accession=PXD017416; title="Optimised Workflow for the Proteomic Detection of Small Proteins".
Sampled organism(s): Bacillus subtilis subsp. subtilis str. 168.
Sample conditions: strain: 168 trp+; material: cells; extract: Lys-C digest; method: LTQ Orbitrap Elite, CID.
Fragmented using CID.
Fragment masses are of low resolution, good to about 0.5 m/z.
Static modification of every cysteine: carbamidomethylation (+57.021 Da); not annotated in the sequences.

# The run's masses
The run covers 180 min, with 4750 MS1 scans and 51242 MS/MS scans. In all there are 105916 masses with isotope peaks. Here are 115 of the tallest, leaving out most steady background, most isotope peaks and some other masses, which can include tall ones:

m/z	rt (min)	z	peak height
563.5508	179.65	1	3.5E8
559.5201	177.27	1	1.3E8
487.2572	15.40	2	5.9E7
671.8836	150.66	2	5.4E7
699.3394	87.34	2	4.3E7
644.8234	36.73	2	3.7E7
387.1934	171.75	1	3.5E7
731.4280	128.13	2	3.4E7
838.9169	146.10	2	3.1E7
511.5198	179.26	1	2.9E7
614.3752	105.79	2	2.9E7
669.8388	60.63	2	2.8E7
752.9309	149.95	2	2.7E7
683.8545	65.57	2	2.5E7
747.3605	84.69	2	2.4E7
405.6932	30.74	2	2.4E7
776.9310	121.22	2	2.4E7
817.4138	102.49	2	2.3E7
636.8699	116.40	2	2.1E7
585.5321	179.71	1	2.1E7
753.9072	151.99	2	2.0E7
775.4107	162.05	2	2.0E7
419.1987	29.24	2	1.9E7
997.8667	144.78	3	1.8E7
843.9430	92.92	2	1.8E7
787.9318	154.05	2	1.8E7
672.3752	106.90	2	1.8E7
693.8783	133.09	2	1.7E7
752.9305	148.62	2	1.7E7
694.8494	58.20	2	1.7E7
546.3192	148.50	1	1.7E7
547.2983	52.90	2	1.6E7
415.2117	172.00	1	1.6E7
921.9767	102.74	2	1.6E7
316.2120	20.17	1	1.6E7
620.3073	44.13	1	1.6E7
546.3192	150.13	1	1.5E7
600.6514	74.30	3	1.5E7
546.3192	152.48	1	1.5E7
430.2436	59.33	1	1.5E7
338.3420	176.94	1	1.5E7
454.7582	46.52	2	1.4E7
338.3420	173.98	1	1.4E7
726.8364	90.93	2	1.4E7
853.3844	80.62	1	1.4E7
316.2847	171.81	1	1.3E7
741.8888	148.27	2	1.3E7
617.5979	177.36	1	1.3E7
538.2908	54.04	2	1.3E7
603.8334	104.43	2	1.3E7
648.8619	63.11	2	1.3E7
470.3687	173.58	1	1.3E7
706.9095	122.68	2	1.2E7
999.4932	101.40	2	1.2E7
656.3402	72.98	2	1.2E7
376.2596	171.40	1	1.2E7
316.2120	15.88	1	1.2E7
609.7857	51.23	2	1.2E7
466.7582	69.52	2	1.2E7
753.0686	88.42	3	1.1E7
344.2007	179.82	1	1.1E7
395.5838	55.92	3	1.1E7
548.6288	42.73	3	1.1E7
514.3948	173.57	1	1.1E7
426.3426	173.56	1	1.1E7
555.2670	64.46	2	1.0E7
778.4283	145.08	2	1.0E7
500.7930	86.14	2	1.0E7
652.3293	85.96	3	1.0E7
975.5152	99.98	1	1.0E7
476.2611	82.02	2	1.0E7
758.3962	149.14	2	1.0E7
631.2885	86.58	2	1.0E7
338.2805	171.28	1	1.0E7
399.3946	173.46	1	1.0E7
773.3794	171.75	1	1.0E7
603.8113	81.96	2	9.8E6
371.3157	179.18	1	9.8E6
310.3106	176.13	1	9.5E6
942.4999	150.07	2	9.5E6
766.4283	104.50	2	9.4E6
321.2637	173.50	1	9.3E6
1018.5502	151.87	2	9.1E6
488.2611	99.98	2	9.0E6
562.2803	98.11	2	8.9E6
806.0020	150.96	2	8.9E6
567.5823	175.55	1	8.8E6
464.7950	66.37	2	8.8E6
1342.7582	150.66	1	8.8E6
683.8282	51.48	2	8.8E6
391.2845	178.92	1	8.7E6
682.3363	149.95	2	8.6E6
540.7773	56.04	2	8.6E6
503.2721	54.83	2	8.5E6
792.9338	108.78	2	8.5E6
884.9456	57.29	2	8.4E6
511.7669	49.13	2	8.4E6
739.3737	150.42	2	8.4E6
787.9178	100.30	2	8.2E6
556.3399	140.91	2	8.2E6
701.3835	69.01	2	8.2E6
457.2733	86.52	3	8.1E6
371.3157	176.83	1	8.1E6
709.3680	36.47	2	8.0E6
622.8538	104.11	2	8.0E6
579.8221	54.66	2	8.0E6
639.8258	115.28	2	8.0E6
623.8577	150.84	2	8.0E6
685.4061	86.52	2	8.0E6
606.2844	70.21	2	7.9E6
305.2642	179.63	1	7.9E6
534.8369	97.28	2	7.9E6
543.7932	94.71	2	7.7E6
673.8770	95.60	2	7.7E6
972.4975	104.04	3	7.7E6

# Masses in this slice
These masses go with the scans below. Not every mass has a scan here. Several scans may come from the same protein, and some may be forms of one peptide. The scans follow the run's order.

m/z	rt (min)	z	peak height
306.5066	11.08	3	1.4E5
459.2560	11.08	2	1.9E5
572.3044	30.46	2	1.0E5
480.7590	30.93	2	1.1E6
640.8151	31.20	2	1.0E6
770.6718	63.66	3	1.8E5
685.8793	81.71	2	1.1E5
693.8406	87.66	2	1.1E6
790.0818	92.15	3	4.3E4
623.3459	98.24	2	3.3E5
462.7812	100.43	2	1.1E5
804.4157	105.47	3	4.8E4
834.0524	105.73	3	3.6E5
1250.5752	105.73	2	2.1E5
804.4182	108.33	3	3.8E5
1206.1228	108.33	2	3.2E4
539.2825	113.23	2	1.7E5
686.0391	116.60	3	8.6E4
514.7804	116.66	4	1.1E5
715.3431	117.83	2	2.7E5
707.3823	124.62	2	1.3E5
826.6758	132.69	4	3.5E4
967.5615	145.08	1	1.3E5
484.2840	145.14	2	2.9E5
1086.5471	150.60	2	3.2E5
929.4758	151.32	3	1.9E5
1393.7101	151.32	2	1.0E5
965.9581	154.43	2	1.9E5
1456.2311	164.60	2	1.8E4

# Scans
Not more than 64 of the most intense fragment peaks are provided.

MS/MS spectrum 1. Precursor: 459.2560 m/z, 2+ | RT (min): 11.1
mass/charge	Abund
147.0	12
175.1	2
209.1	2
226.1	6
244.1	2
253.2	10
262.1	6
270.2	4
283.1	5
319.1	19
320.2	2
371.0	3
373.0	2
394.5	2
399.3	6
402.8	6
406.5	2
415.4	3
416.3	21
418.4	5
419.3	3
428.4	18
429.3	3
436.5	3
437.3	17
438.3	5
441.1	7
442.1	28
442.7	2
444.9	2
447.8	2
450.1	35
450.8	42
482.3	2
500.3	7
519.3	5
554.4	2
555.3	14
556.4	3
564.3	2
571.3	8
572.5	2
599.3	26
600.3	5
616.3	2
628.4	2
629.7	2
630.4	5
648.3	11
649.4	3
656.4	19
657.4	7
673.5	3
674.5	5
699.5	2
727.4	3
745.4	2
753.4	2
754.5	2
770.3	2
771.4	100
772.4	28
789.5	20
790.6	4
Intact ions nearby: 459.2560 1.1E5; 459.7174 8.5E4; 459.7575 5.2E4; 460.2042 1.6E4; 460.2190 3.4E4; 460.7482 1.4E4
Proposed peptide: IRETVGDK [0.99]
Annotated peaks:
ion	m/z
y1	147.0
y2-H2O	244.1
b2-NH3	253.2
y2	262.1
b2	270.2
y3	319.1
b3	399.3
y7 2+	402.8
y4	418.4
p-H2O 2+	450.1
b4-H2O	482.3
b4	500.3
y5	519.3
b5	599.3
b5 iso1	600.3
a6	628.4
y6-H2O	630.4
y6	648.3
y6 iso1	649.4
b6	656.4
b6 iso1	657.4
b7	771.4
b7 iso1	772.4

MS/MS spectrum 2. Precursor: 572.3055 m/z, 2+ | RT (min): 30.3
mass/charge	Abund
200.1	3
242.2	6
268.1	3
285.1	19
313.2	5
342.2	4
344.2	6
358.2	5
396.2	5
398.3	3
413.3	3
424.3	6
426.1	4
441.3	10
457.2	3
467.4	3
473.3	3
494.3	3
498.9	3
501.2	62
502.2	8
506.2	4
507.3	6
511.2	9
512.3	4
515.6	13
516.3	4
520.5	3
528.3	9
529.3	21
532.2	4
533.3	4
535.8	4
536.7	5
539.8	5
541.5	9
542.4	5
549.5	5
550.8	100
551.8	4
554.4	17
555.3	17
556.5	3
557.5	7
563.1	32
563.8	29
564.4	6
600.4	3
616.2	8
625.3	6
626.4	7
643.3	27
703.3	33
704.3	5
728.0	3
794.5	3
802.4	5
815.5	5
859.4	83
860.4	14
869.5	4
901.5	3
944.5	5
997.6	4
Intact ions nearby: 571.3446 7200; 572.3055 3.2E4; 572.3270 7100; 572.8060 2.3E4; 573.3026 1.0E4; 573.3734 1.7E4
Proposed peptide: LK[Carbamyl]GVSDPEQK [0.65]; alternatively [Carbamyl]-LKGVSDPEQK [0.25]; alternatively other [0.10]
The doubt is over which residue is modified.
Annotated peaks, assuming the first:
ion	m/z
b2-NH3	268.1
b2	285.1
b3	342.2
a4	413.3
b4-NH3	424.3
b4	441.3
y4	501.2
y4 iso1	502.2
b5-NH3	511.2
b5-NH3 iso1	512.3
y9 2+	515.6
b5	528.3
p-H2O 2+	563.1
y5	616.2
b6-H2O	625.3
b6	643.3
y6	703.3
y6 iso1	704.3
y7	802.4
y8	859.4
y8 iso1	860.4
b8	869.5

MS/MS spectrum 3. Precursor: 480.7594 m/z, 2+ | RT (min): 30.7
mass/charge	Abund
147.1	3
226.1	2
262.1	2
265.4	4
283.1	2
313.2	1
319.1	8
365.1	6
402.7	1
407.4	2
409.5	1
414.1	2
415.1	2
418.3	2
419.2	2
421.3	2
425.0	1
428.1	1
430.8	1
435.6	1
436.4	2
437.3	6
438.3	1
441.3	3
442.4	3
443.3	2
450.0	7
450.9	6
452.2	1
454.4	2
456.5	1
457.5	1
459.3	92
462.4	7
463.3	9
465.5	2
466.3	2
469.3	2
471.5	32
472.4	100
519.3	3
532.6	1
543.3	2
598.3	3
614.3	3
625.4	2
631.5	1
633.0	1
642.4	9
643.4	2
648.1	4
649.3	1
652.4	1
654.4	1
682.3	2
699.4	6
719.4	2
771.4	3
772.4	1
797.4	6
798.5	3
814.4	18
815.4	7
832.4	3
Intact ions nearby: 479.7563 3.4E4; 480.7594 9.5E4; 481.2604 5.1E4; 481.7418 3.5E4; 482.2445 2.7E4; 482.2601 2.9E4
Relative to scan 1, the neutral mass is about 43.01 Da heavier. Shared peaks include that scan's y1, y2, y3, y4 and y5. Shifted by that mass: scan 1's b4 to 543.3, b5 to 642.4, b6 to 699.4, b7 to 814.4.
Proposed peptide: [Carbamyl]-IRETVGDK [0.85]; alternatively other [0.15]
Annotated peaks:
ion	m/z
y1	147.1
y2	262.1
y3	319.1
y4	418.3
p-H2O 2+	471.5
y5	519.3
b4	543.3
a5	614.3
b5	642.4
b5 iso1	643.4
b6-NH3	682.3
b6	699.4
b7-NH3	797.4
b7-NH3 iso1	798.5
b7	814.4
b7 iso1	815.4

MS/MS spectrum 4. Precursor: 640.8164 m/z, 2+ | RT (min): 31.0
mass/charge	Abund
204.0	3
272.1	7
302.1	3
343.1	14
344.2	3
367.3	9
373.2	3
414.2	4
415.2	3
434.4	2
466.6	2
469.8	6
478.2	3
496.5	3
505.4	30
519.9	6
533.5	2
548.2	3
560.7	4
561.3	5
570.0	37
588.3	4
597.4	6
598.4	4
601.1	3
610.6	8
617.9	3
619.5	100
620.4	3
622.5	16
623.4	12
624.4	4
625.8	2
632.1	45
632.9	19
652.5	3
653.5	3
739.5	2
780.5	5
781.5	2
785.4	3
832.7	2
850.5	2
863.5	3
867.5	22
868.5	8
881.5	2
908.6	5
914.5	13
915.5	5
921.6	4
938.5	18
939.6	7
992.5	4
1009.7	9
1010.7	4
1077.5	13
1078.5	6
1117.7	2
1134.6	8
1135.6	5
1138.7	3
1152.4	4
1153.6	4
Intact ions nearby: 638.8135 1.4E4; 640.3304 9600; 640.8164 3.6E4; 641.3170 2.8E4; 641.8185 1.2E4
Proposed peptide: [Carbamyl]-VEAASQREYGK [0.90]
Annotated peaks:
ion	m/z
y2	204.0
b2	272.1
b3	343.1
y3	367.3
b4	414.2
y4-H2O	478.2
y9 2+	505.4
y10 2+	570.0
p-H2O 2+	632.1
y5	652.5
y6	780.5
y6 iso1	781.5
b7	785.4
y7-NH3	850.5
y7	867.5
y7 iso1	868.5
b8	914.5
b8 iso1	915.5
y8-NH3	921.6
y8	938.5
y8 iso1	939.6
y9-NH3	992.5
y9	1009.7
y9 iso1	1010.7
b9	1077.5
b9 iso1	1078.5
b10-NH3	1117.7
b10	1134.6
b10 iso1	1135.6
y10	1138.7

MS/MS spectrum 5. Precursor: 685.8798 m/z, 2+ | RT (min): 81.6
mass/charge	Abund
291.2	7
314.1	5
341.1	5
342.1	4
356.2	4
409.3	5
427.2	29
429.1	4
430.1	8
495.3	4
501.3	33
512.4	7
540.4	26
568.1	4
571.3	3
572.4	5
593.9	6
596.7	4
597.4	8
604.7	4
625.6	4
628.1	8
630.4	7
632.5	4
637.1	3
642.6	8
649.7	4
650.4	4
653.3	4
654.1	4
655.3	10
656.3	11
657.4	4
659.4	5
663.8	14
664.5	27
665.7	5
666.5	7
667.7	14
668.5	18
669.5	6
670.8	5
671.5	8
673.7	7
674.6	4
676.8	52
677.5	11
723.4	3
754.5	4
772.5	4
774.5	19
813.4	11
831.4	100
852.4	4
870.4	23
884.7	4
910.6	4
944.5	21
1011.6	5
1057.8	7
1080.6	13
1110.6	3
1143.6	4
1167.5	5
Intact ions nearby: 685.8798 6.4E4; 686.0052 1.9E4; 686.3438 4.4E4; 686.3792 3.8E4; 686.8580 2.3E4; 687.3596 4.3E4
Proposed peptide: ALELIGSGEPISGK [0.99]
Annotated peaks:
ion	m/z
y3	291.2
b3	314.1
b4-H2O	409.3
b4	427.2
y5	501.3
a5	512.4
b5	540.4
y12 2+	593.9
b6	597.4
y6	630.4
y13 2+	650.4
p-H2O 2+	676.8
b8-H2O	723.4
y8	774.5
y9-H2O	813.4
y9	831.4
b9-H2O	852.4
b9	870.4
y10	944.5
b11	1080.6

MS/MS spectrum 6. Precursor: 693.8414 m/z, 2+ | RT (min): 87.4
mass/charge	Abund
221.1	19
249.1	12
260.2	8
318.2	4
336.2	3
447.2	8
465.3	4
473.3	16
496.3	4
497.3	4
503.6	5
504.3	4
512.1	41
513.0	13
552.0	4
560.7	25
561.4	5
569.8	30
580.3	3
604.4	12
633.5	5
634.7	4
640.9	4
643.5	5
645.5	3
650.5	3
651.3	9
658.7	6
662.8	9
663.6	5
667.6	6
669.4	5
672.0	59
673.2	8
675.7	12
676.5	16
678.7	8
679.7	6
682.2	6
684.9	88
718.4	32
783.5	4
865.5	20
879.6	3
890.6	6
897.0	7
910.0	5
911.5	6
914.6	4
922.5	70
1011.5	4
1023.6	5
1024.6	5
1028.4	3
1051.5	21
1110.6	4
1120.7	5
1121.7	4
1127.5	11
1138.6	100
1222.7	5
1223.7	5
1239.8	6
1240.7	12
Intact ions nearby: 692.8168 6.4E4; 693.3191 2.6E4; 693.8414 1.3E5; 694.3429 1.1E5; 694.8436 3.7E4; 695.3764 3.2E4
Proposed peptide: TFSEGFNMNVIK [0.99]
Annotated peaks:
ion	m/z
a2	221.1
b2	249.1
y2	260.2
b3-H2O	318.2
b3	336.2
b4-H2O	447.2
b4	465.3
y4	473.3
b5-H2O	504.3
y10-H2O 2+	560.7
y10 2+	569.8
y5	604.4
y11 2+	643.5
b6-H2O	651.3
b6	669.4
p-H2O 2+	684.9
y6	718.4
b7	783.5
y7	865.5
y8	922.5
b9-NH3	1011.5
b9	1028.4
y9	1051.5
b10-NH3	1110.6
b10	1127.5
y10	1138.6
b11-H2O	1222.7
b11	1240.7

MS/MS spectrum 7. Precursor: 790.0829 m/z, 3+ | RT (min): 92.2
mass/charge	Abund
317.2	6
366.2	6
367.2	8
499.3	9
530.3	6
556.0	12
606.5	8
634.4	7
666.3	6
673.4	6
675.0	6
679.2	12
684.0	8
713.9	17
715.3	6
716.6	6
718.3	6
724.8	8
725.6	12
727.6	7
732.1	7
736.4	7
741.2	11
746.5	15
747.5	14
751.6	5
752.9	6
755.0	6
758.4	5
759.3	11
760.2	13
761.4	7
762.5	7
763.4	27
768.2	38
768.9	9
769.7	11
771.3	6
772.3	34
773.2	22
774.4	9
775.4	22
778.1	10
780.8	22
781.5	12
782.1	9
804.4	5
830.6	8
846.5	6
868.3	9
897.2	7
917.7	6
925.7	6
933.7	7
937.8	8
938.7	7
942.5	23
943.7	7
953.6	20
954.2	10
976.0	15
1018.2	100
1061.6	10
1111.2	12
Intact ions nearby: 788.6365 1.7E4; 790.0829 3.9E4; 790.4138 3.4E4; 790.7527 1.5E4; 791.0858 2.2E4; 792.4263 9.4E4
Proposed peptide: HINRVVYDITSKPPATIEWE [0.99]
Annotated peaks:
ion	m/z
b8 2+	499.3
b9 2+	556.0
b10 2+	606.5
b18 3+	679.2
b12 2+	713.9
b19 3+	741.2
b13 2+	762.5
b15 2+	846.5
b16 2+	897.2
y8	942.5
b17 2+	953.6
b18 2+	1018.2
b19 2+	1111.2

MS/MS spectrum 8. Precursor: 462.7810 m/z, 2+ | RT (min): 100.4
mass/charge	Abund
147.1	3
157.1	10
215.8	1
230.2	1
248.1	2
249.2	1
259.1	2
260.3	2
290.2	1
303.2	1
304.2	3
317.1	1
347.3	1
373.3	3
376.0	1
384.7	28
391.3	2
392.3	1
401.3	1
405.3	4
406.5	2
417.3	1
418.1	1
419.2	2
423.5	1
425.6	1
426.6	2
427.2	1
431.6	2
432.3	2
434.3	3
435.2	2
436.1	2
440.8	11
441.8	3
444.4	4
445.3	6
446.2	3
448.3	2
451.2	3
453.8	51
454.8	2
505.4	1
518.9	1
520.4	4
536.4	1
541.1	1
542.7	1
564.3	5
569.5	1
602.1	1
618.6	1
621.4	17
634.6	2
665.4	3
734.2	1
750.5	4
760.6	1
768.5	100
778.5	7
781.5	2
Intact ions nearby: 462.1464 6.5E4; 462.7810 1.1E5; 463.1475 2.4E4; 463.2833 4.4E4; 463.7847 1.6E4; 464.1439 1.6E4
Proposed peptide: GVFTFIIK [0.99]
Annotated peaks:
ion	m/z
y1	147.1
b2	157.1
y2	260.3
b3	304.2
y3	373.3
y6 2+	384.7
b4	405.3
y7 2+	434.3
p-H2O 2+	453.8
y4	520.4
y5	621.4
b6	665.4
y6	768.5
b7	778.5

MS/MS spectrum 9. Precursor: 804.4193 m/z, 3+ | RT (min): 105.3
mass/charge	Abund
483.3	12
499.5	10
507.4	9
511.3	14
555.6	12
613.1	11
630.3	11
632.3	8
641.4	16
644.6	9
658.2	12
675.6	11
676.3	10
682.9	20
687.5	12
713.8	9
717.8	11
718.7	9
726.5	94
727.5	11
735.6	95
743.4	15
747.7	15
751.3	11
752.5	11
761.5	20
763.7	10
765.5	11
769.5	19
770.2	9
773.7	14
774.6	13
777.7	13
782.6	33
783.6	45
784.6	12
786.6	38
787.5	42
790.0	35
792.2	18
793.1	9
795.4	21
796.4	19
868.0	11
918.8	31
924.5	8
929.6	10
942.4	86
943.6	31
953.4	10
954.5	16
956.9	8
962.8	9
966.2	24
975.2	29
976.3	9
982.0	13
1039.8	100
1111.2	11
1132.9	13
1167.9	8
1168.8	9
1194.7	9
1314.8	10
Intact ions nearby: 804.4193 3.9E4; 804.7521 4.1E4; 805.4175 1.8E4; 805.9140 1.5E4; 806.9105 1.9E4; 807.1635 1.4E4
Relative to scan 7, this peptide measures about 43.01 Da heavier. The peaks in common include that scan's b8 2+ and y8. Shifted by that mass, divided by the ion's charge: scan 7's b12 2+ to 735.6, b15 2+ to 868.0, b16 2+ to 918.8, b17 2+ to 975.2, b18 2+ to 1039.8.
Proposed peptide: HINRVVYDITSK[Carbamyl]PPATIEWE [0.80]; alternatively [Carbamyl]-HINRVVYDITSKPPATIEWE [0.05]
The doubt is over which residue is modified.
Annotated peaks, assuming the first:
ion	m/z
b8 2+	499.5
b12-H2O 2+	726.5
b12 2+	735.6
y13 2+	765.5
b15 2+	868.0
b16 2+	918.8
y8	942.4
y8 iso1	943.6
b17-H2O 2+	966.2
b17 2+	975.2
b18 2+	1039.8
b19 2+	1132.9

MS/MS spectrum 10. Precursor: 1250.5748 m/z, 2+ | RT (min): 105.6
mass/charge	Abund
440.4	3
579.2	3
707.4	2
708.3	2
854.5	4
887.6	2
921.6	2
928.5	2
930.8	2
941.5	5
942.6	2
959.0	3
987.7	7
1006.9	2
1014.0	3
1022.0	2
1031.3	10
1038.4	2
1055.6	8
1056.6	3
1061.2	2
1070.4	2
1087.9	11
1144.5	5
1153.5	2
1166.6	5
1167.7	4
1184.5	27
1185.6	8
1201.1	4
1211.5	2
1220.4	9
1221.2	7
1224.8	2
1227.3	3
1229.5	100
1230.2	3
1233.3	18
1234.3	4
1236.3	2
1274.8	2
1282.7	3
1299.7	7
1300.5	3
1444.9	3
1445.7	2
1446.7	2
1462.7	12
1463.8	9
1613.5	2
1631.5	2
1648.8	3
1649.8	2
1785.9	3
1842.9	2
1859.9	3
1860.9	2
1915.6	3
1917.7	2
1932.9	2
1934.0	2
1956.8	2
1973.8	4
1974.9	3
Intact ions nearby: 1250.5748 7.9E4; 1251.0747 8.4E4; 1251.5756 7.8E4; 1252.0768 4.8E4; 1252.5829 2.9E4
Proposed peptide: [Carbamyl]-GIILSGGPNSVYDENSFRCDEK [0.85]; alternatively other [0.15]
Annotated peaks:
ion	m/z
b4	440.4
y5	707.4
y6	854.5
b10-H2O	921.6
y15 2+	930.8
y7	941.5
y7 iso1	942.6
y16 2+	959.0
y17 2+	987.7
y18 2+	1031.3
y8	1055.6
y8 iso1	1056.6
y19 2+	1087.9
y9-H2O	1166.6
y9	1184.5
y9 iso1	1185.6
y10-NH3	1282.7
y11	1462.7
y11 iso1	1463.8
y13	1648.8
y13 iso1	1649.8
y15	1859.9
y15 iso1	1860.9
y17	1973.8
y17 iso1	1974.9

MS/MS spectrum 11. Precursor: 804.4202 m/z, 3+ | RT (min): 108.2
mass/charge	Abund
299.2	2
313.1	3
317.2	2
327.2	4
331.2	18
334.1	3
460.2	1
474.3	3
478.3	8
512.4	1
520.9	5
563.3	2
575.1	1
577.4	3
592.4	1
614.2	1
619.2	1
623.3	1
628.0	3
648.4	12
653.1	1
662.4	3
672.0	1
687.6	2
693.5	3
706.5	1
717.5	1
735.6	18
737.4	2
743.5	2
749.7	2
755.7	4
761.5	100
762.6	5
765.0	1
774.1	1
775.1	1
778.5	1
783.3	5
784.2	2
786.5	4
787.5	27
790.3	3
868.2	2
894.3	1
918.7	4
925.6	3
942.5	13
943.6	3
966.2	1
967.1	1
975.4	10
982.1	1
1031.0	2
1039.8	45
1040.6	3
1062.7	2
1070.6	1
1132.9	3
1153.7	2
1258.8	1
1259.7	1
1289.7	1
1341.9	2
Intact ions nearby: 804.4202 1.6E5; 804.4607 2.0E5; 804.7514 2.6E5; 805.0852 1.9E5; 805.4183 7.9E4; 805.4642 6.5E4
Relative to scan 7, the neutral mass is about 43.01 Da heavier. The peaks in common include scan 7's y8. Moved by the same mass, divided by the ion's charge: scan 7's b8 2+ to 520.9, b9 2+ to 577.4, b10 2+ to 628.0, b12 2+ to 735.6, b16 2+ to 918.7.
Proposed peptide: [Carbamyl]-HINRVVYDITSKPPATIEWE [0.75]; alternatively other [0.25]
Annotated peaks:
ion	m/z
y2	334.1
b8 2+	520.9
b9 2+	577.4
b10 2+	628.0
b11-H2O 2+	662.4
b12 2+	735.6
b16 2+	918.7
b7	925.6
y8	942.5
y8 iso1	943.6
b17 2+	975.4
b18 2+	1039.8
b19 2+	1132.9
b9	1153.7
b11	1341.9

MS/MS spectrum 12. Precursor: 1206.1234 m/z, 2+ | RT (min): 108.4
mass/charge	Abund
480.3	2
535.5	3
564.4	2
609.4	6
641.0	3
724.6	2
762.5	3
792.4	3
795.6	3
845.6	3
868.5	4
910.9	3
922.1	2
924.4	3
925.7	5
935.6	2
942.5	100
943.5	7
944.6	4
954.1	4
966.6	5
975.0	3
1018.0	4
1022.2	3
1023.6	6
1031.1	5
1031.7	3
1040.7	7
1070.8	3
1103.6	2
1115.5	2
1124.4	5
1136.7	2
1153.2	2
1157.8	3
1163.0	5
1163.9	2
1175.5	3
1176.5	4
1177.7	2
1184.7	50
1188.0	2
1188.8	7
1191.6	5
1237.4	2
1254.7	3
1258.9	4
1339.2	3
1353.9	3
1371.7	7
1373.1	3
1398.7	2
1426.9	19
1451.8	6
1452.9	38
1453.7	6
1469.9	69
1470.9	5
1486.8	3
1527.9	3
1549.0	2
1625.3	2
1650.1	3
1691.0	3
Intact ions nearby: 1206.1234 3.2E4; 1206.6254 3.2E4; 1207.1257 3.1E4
Proposed peptide: [Carbamyl]-HINRVVYDITSKPPATIEWE [0.85]; alternatively other [0.15]
Annotated peaks:
ion	m/z
b4	564.4
b6	762.5
y7	845.6
b7	925.7
y8	942.5
y8 iso1	943.5
b8-NH3	1023.6
b8	1040.7
y9	1070.8
b9-NH3	1136.7
y10	1157.8
b10	1254.7
y11	1258.9
y12-H2O	1353.9
b12-H2O	1451.8
b12-NH3	1452.9
b12-NH3 iso1	1453.7
b12	1469.9
b12 iso1	1470.9
y13	1486.8
b13-H2O	1549.0
y14	1650.1

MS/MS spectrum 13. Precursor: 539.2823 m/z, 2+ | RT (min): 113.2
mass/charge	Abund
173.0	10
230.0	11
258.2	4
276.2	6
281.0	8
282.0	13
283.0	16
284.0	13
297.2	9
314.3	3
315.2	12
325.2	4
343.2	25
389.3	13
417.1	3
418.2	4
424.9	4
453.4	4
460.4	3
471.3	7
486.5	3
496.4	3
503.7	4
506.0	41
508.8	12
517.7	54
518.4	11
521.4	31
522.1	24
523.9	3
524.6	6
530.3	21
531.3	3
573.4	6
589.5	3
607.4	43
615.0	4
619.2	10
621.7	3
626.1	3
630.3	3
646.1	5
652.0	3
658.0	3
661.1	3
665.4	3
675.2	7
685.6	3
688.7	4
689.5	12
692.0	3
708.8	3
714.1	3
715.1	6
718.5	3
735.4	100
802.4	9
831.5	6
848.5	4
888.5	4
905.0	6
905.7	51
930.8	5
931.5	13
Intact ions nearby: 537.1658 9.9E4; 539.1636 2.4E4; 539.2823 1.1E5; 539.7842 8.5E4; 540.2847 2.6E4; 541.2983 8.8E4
Proposed peptide: [Carbamyl]-EGIQAFLEK [0.90]
Annotated peaks:
ion	m/z
b1	173.0
b2	230.0
y2-H2O	258.2
y2	276.2
a3	315.2
b3-H2O	325.2
b3	343.2
y3	389.3
y7 2+	424.9
b4	471.3
y4-H2O	518.4
p-H2O 2+	530.3
y5	607.4
y6	735.4
b7	802.4
y7-NH3	831.5
y7	848.5
y8-NH3	888.5
y8	905.7
b8	931.5

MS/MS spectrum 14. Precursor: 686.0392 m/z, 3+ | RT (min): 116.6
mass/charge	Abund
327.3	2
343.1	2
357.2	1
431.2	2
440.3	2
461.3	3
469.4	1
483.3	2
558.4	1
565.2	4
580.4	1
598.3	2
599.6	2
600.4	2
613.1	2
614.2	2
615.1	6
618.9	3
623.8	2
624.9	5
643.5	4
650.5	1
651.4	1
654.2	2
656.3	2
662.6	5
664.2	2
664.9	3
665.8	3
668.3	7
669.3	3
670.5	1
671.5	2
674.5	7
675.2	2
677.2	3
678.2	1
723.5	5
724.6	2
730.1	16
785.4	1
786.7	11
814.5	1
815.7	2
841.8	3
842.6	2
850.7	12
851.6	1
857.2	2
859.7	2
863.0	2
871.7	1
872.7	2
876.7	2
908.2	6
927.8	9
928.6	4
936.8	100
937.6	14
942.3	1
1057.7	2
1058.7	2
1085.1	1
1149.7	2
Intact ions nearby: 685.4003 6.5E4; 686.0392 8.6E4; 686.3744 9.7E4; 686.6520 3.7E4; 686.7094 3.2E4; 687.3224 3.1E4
Proposed peptide: AIGDQLTCIFVDHGLLRK [0.99]
Annotated peaks:
ion	m/z
b6	598.3
y16 3+	624.9
y6	723.5
y6 iso1	724.6
y12 2+	730.1
y13 2+	786.7
y14 2+	850.7
y15 2+	908.2
y16-H2O 2+ or y16-NH3 2+	927.8
y16 2+	936.8

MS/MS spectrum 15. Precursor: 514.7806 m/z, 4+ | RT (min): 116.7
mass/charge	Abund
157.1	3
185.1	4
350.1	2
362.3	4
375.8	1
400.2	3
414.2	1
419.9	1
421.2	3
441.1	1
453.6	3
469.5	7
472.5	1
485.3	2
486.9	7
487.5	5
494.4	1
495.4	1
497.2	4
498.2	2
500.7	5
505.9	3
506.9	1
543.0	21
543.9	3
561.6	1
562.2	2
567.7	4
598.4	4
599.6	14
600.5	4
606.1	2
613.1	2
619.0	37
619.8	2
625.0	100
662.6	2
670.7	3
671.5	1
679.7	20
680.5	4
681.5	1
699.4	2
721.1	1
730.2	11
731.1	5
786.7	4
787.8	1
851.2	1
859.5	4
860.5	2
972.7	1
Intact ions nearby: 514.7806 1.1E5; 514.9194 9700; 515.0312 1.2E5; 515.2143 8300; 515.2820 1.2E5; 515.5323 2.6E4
Same neutral mass as scan 14, at another charge and at about the same time. Recurring here: scan 14's b6, y12 2+, y13 2+ and y16 3+.
Proposed peptide: AIGDQLTCIFVDHGLLRK [0.99]
Annotated peaks:
ion	m/z
a2	157.1
b2	185.1
y10 3+	400.2
y8 2+	469.5
b5	485.3
b9 2+	486.9
y9 2+	543.0
b6	598.4
y10 2+	599.6
y16-H2O 3+	619.0
y16 3+	625.0
y11 2+	679.7
b7	699.4
y12 2+	730.2
y13 2+	786.7
b8	859.5
b8 iso1	860.5

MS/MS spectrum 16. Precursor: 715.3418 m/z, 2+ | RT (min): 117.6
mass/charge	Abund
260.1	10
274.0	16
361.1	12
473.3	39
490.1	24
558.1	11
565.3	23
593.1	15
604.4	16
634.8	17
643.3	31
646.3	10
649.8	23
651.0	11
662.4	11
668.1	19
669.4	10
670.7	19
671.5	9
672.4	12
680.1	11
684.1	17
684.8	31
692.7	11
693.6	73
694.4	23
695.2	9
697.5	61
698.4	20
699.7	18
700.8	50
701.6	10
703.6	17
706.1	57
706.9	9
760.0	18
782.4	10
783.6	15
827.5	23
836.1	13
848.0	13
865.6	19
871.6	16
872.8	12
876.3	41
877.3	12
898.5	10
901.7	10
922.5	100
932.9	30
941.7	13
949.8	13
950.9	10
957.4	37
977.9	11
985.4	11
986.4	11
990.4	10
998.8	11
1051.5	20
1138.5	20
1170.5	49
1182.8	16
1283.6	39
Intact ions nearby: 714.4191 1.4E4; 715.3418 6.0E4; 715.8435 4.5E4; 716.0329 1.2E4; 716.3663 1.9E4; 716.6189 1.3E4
Against scan 6, this peptide measures about 43.00 Da heavier. Shared peaks include that scan's y2, y4, y5, y7, y8, y9, y10 and y11 2+. Shifted by that mass: scan 6's b10 to 1170.5, b11 to 1283.6.
Proposed peptide: [Carbamyl]-TFSEGFNMNVIK [0.90]
Annotated peaks:
ion	m/z
y2	260.1
b3-H2O	361.1
y4	473.3
b4-H2O	490.1
b5	565.3
y5	604.4
y11 2+	643.3
b6-H2O	694.4
b6-H2O iso1	695.2
p-H2O 2+	706.1
y7	865.6
y8	922.5
b8	957.4
y9	1051.5
y10	1138.5
b10	1170.5
b11	1283.6

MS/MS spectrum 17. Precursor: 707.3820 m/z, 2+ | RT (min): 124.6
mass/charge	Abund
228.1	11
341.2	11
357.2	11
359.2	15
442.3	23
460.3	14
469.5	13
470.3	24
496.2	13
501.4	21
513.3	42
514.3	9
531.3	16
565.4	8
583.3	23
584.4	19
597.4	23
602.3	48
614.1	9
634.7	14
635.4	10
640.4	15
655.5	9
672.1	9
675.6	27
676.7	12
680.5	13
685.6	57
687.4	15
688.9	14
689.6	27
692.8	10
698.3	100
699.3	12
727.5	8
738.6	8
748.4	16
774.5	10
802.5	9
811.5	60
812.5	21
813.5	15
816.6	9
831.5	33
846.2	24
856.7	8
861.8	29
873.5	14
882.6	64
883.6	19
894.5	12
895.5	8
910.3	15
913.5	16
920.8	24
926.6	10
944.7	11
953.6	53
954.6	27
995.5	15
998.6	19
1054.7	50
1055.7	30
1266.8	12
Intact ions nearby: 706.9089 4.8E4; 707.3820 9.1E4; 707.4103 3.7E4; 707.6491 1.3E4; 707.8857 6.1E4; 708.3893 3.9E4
Relative to scan 5, this peptide measures about 43.00 Da heavier. The peaks in common include that scan's y5, y8, y9 and y10. Moved by the same mass: that scan's b3 to 357.2, b4 to 470.3, b5 to 583.3, b6 to 640.4, b9 to 913.5.
Proposed peptide: [Carbamyl]-ALELIGSGEPISGK [0.75]; alternatively other [0.25]
Annotated peaks:
ion	m/z
b2	228.1
b3	357.2
a4	442.3
b4	470.3
y5	501.4
b5-H2O	565.4
b5	583.3
b6	640.4
y7	687.4
p-H2O 2+	698.3
b7	727.5
y8	774.5
y9	831.5
b9	913.5
y10-H2O	926.6
y10	944.7

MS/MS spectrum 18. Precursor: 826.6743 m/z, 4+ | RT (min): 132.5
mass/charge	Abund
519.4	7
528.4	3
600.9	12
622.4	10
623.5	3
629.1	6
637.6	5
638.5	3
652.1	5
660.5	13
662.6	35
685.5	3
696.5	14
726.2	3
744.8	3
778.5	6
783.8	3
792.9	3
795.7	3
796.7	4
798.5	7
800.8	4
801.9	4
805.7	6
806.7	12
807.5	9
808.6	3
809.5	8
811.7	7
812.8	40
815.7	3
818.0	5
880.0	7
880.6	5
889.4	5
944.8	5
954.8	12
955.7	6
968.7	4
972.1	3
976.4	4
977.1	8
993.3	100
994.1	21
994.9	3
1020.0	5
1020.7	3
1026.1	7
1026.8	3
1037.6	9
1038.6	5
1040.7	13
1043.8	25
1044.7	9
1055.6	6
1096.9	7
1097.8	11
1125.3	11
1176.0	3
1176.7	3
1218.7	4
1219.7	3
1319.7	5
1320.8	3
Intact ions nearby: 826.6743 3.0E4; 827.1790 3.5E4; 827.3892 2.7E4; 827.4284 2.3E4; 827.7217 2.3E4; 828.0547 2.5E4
Proposed peptide: unidentified

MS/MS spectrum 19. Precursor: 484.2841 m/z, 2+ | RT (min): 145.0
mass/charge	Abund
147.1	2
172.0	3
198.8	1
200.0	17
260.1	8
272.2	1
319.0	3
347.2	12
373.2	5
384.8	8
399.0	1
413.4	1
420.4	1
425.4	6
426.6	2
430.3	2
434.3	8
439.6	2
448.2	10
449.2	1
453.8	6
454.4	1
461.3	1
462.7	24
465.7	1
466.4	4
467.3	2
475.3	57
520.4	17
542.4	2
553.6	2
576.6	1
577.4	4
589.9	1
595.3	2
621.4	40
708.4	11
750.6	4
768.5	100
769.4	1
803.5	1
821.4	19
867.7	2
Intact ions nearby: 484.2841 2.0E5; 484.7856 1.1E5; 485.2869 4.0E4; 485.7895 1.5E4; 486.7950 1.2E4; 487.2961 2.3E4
Compared with scan 8, the neutral mass is about 43.01 Da heavier. Recurring here: that scan's y1, y2, y3, y4, y5, y6, y6 2+ and y7 2+. Shifted by that mass: scan 8's b2 to 200.0, b3 to 347.2, b4 to 448.2, b6 to 708.4, b7 to 821.4.
Proposed peptide: [Carbamyl]-GVFTFIIK [0.85]; alternatively other [0.15]
Annotated peaks:
ion	m/z
y1	147.1
a2	172.0
b2	200.0
y2	260.1
a3	319.0
b3	347.2
y3	373.2
y6 2+	384.8
y7-H2O 2+	425.4
y7 2+	434.3
b4	448.2
b4 iso1	449.2
p-H2O 2+	475.3
y4	520.4
b5-H2O	577.4
y5	621.4
b6	708.4
y6-H2O	750.6
y6	768.5
y6 iso1	769.4
b7	821.4
y7	867.7

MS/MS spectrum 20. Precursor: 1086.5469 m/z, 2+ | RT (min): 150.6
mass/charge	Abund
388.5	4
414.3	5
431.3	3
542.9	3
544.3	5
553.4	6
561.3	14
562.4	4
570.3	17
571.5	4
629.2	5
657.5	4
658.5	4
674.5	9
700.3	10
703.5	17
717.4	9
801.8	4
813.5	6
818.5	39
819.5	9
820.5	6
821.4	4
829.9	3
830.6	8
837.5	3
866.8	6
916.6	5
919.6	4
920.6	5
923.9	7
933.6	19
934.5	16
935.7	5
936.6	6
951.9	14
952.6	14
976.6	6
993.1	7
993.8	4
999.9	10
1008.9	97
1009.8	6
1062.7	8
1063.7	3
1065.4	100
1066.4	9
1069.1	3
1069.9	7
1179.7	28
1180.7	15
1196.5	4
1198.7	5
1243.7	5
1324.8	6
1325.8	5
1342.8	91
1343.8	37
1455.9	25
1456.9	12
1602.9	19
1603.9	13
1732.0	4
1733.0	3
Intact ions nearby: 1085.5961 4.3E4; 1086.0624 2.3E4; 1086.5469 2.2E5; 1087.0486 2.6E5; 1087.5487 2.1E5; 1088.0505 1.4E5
Proposed peptide: [Carbamyl]-IIGNEFIYVFDDEADKLK [0.75]; alternatively other [0.25]
Annotated peaks:
ion	m/z
y3	388.5
b5-NH3	553.4
b5	570.3
b5 iso1	571.5
b6-NH3	700.3
y6	703.5
b6	717.4
b7-NH3	813.5
y7	818.5
y7 iso1	819.5
b7	830.6
y8-NH3	916.6
y8	933.6
y16 2+	951.9
b8-NH3	976.6
y17 2+	1008.9
y9-H2O	1062.7
y10	1179.7
y10 iso1	1180.7
y11-H2O	1324.8
y11	1342.8
y11 iso1	1343.8
y12	1455.9
y12 iso1	1456.9
y13	1602.9
y13 iso1	1603.9
y14	1732.0
y14 iso1	1733.0

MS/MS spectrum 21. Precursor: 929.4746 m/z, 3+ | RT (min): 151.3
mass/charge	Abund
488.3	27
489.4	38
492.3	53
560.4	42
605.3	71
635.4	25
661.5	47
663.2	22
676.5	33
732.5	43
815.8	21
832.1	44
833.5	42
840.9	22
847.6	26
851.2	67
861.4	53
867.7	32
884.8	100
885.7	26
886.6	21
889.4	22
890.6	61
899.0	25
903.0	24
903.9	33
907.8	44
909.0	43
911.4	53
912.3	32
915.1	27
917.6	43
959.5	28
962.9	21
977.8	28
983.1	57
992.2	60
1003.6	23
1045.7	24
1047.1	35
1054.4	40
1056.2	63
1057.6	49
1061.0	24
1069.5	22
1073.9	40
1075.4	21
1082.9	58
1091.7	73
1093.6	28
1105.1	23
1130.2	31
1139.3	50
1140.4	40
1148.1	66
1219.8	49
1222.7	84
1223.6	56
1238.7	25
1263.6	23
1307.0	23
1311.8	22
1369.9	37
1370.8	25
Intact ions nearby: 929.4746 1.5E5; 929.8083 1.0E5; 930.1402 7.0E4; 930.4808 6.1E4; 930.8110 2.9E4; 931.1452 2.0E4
Proposed peptide: [Carbamyl]-GIDYLAQGTLYTDIIESGTATAQTIK [0.85]; alternatively other [0.15]
Annotated peaks:
ion	m/z
y4	489.4
b4	492.3
y5	560.4
b5	605.3
y6	661.5
b6	676.5
y7	732.5
y8	833.5
b15 2+	840.9
y16-H2O 2+	847.6
b8	861.4
y9	890.6
y10-H2O	959.5
b18 2+ or y10	977.8
y19 2+	992.2
y20 2+	1056.2
y21 2+	1091.7
b21-H2O 2+	1105.1
y22 2+	1148.1
y12	1219.8
b11	1238.7
b25-H2O 2+ or a12	1311.8

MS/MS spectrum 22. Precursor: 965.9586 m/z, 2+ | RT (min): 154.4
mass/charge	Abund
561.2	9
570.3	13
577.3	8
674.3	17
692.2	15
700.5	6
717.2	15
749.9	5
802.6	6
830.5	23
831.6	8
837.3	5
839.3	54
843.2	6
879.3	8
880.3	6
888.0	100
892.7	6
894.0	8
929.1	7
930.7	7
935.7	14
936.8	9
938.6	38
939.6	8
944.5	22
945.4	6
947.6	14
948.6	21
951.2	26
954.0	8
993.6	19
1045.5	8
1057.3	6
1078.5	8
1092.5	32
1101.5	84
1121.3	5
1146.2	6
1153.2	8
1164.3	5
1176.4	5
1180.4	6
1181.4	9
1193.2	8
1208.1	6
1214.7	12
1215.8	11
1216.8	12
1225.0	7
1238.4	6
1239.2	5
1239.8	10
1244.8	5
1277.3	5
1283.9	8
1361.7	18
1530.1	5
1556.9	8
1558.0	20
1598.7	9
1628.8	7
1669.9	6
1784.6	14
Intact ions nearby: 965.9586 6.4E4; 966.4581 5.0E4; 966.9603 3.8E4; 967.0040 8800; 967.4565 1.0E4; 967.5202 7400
Proposed peptide: [Carbamyl]-IIGNEFIYVFDDEADK [0.90]
Annotated peaks:
ion	m/z
b5	570.3
y5	577.3
y6-H2O	674.3
y6	692.2
b6-NH3	700.5
b6	717.2
a7	802.6
b7	830.5
y7	839.3
y15 2+	888.0
y8	938.6
y8 iso1	939.6
b8	993.6
b9	1092.5
y9	1101.5
y10	1214.7
y10 iso1	1215.8
b10	1239.8
y11	1361.7
b13	1598.7
b14	1669.9
b15	1784.6

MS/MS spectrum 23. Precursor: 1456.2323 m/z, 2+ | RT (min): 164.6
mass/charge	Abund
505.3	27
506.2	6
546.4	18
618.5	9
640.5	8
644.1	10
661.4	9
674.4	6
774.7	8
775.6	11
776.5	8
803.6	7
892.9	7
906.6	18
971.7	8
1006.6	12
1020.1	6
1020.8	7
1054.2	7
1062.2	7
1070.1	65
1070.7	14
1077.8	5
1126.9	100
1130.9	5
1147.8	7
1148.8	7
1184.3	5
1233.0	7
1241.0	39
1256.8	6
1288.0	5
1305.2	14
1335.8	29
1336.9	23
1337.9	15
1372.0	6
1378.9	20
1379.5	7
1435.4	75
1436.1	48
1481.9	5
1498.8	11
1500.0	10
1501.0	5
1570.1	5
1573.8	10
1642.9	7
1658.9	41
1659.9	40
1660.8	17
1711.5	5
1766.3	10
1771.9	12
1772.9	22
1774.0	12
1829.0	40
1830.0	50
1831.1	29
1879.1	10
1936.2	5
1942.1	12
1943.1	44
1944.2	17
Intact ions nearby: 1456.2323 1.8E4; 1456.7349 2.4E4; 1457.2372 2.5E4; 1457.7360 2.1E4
Proposed peptide: [Carbamyl]-IFELDIPVLGICYGMQLMTHYLGGK [0.75]; alternatively other [0.25]
Annotated peaks:
ion	m/z
b4	546.4
b5	661.4
y6	674.4
b6	774.7
y7	775.6
y8	906.6
y17 2+	971.7
y10	1147.8
y12	1335.8
y12 iso1	1336.9
y13-NH3	1481.9
y13	1498.8
y13 iso1	1500.0
y14	1658.9
y14 iso1	1659.9
y15	1771.9
y16	1829.0
y16 iso1	1830.0
y17	1942.1

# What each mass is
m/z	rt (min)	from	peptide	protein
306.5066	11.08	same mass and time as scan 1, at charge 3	IRETVGDK	guaA
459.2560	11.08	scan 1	IRETVGDK	guaA
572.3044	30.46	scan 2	LK[Carbamyl]GVSDPEQK (site uncertain)	guaA
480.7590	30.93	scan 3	[Carbamyl]-IRETVGDK	guaA
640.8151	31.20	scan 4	[Carbamyl]-VEAASQREYGK	guaA
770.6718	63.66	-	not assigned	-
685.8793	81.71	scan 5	ALELIGSGEPISGK	fadB
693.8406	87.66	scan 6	TFSEGFNMNVIK	guaA
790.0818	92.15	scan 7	HINRVVYDITSKPPATIEWE	guaA
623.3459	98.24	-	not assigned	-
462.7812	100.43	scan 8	GVFTFIIK	yvcI
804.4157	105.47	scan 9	HINRVVYDITSK[Carbamyl]PPATIEWE (site uncertain)	guaA
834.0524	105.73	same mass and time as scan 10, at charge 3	[Carbamyl]-GIILSGGPNSVYDENSFRCDEK	guaA
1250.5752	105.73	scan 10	[Carbamyl]-GIILSGGPNSVYDENSFRCDEK	guaA
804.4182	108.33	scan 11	[Carbamyl]-HINRVVYDITSKPPATIEWE (uncertain)	guaA, if the peptide is right
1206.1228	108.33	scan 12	[Carbamyl]-HINRVVYDITSKPPATIEWE	guaA
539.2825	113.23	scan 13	[Carbamyl]-EGIQAFLEK	fadB
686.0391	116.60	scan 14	AIGDQLTCIFVDHGLLRK	guaA
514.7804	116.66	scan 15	AIGDQLTCIFVDHGLLRK	guaA
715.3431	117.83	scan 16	[Carbamyl]-TFSEGFNMNVIK	guaA
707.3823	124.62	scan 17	[Carbamyl]-ALELIGSGEPISGK (uncertain)	fadB, if the peptide is right
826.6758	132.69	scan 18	not assigned	-
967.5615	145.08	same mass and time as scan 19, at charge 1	[Carbamyl]-GVFTFIIK	yvcI
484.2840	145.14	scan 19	[Carbamyl]-GVFTFIIK	yvcI
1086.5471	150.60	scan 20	[Carbamyl]-IIGNEFIYVFDDEADKLK (uncertain)	guaA, if the peptide is right
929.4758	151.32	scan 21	[Carbamyl]-GIDYLAQGTLYTDIIESGTATAQTIK	guaA
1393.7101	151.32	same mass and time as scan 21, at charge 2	[Carbamyl]-GIDYLAQGTLYTDIIESGTATAQTIK	guaA
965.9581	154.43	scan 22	[Carbamyl]-IIGNEFIYVFDDEADK	guaA
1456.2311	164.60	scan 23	[Carbamyl]-IFELDIPVLGICYGMQLMTHYLGGK (uncertain)	guaA, if the peptide is right

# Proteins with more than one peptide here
- Scans 1, 2, 3, 4, 6, 7, 9, 10, 12, 14, 15, 16, 21 and 22: 9 peptides of GMP synthase [glutamine-hydrolyzing] (guaA, P29727). These scans cover residues 52-73, 99-109, 212-219, 241-258, 267-278, 289-298, 301-316, 319-344 and 494-513 of its 513 residues. Scans 11, 20 and 23 may belong here too.
- Scans 5 and 13: 2 peptides of Probable enoyl-CoA hydratase (fadB, P94549). These scans cover residues 155-168 and 242-250 of its 258 residues. Scan 17 may belong here too.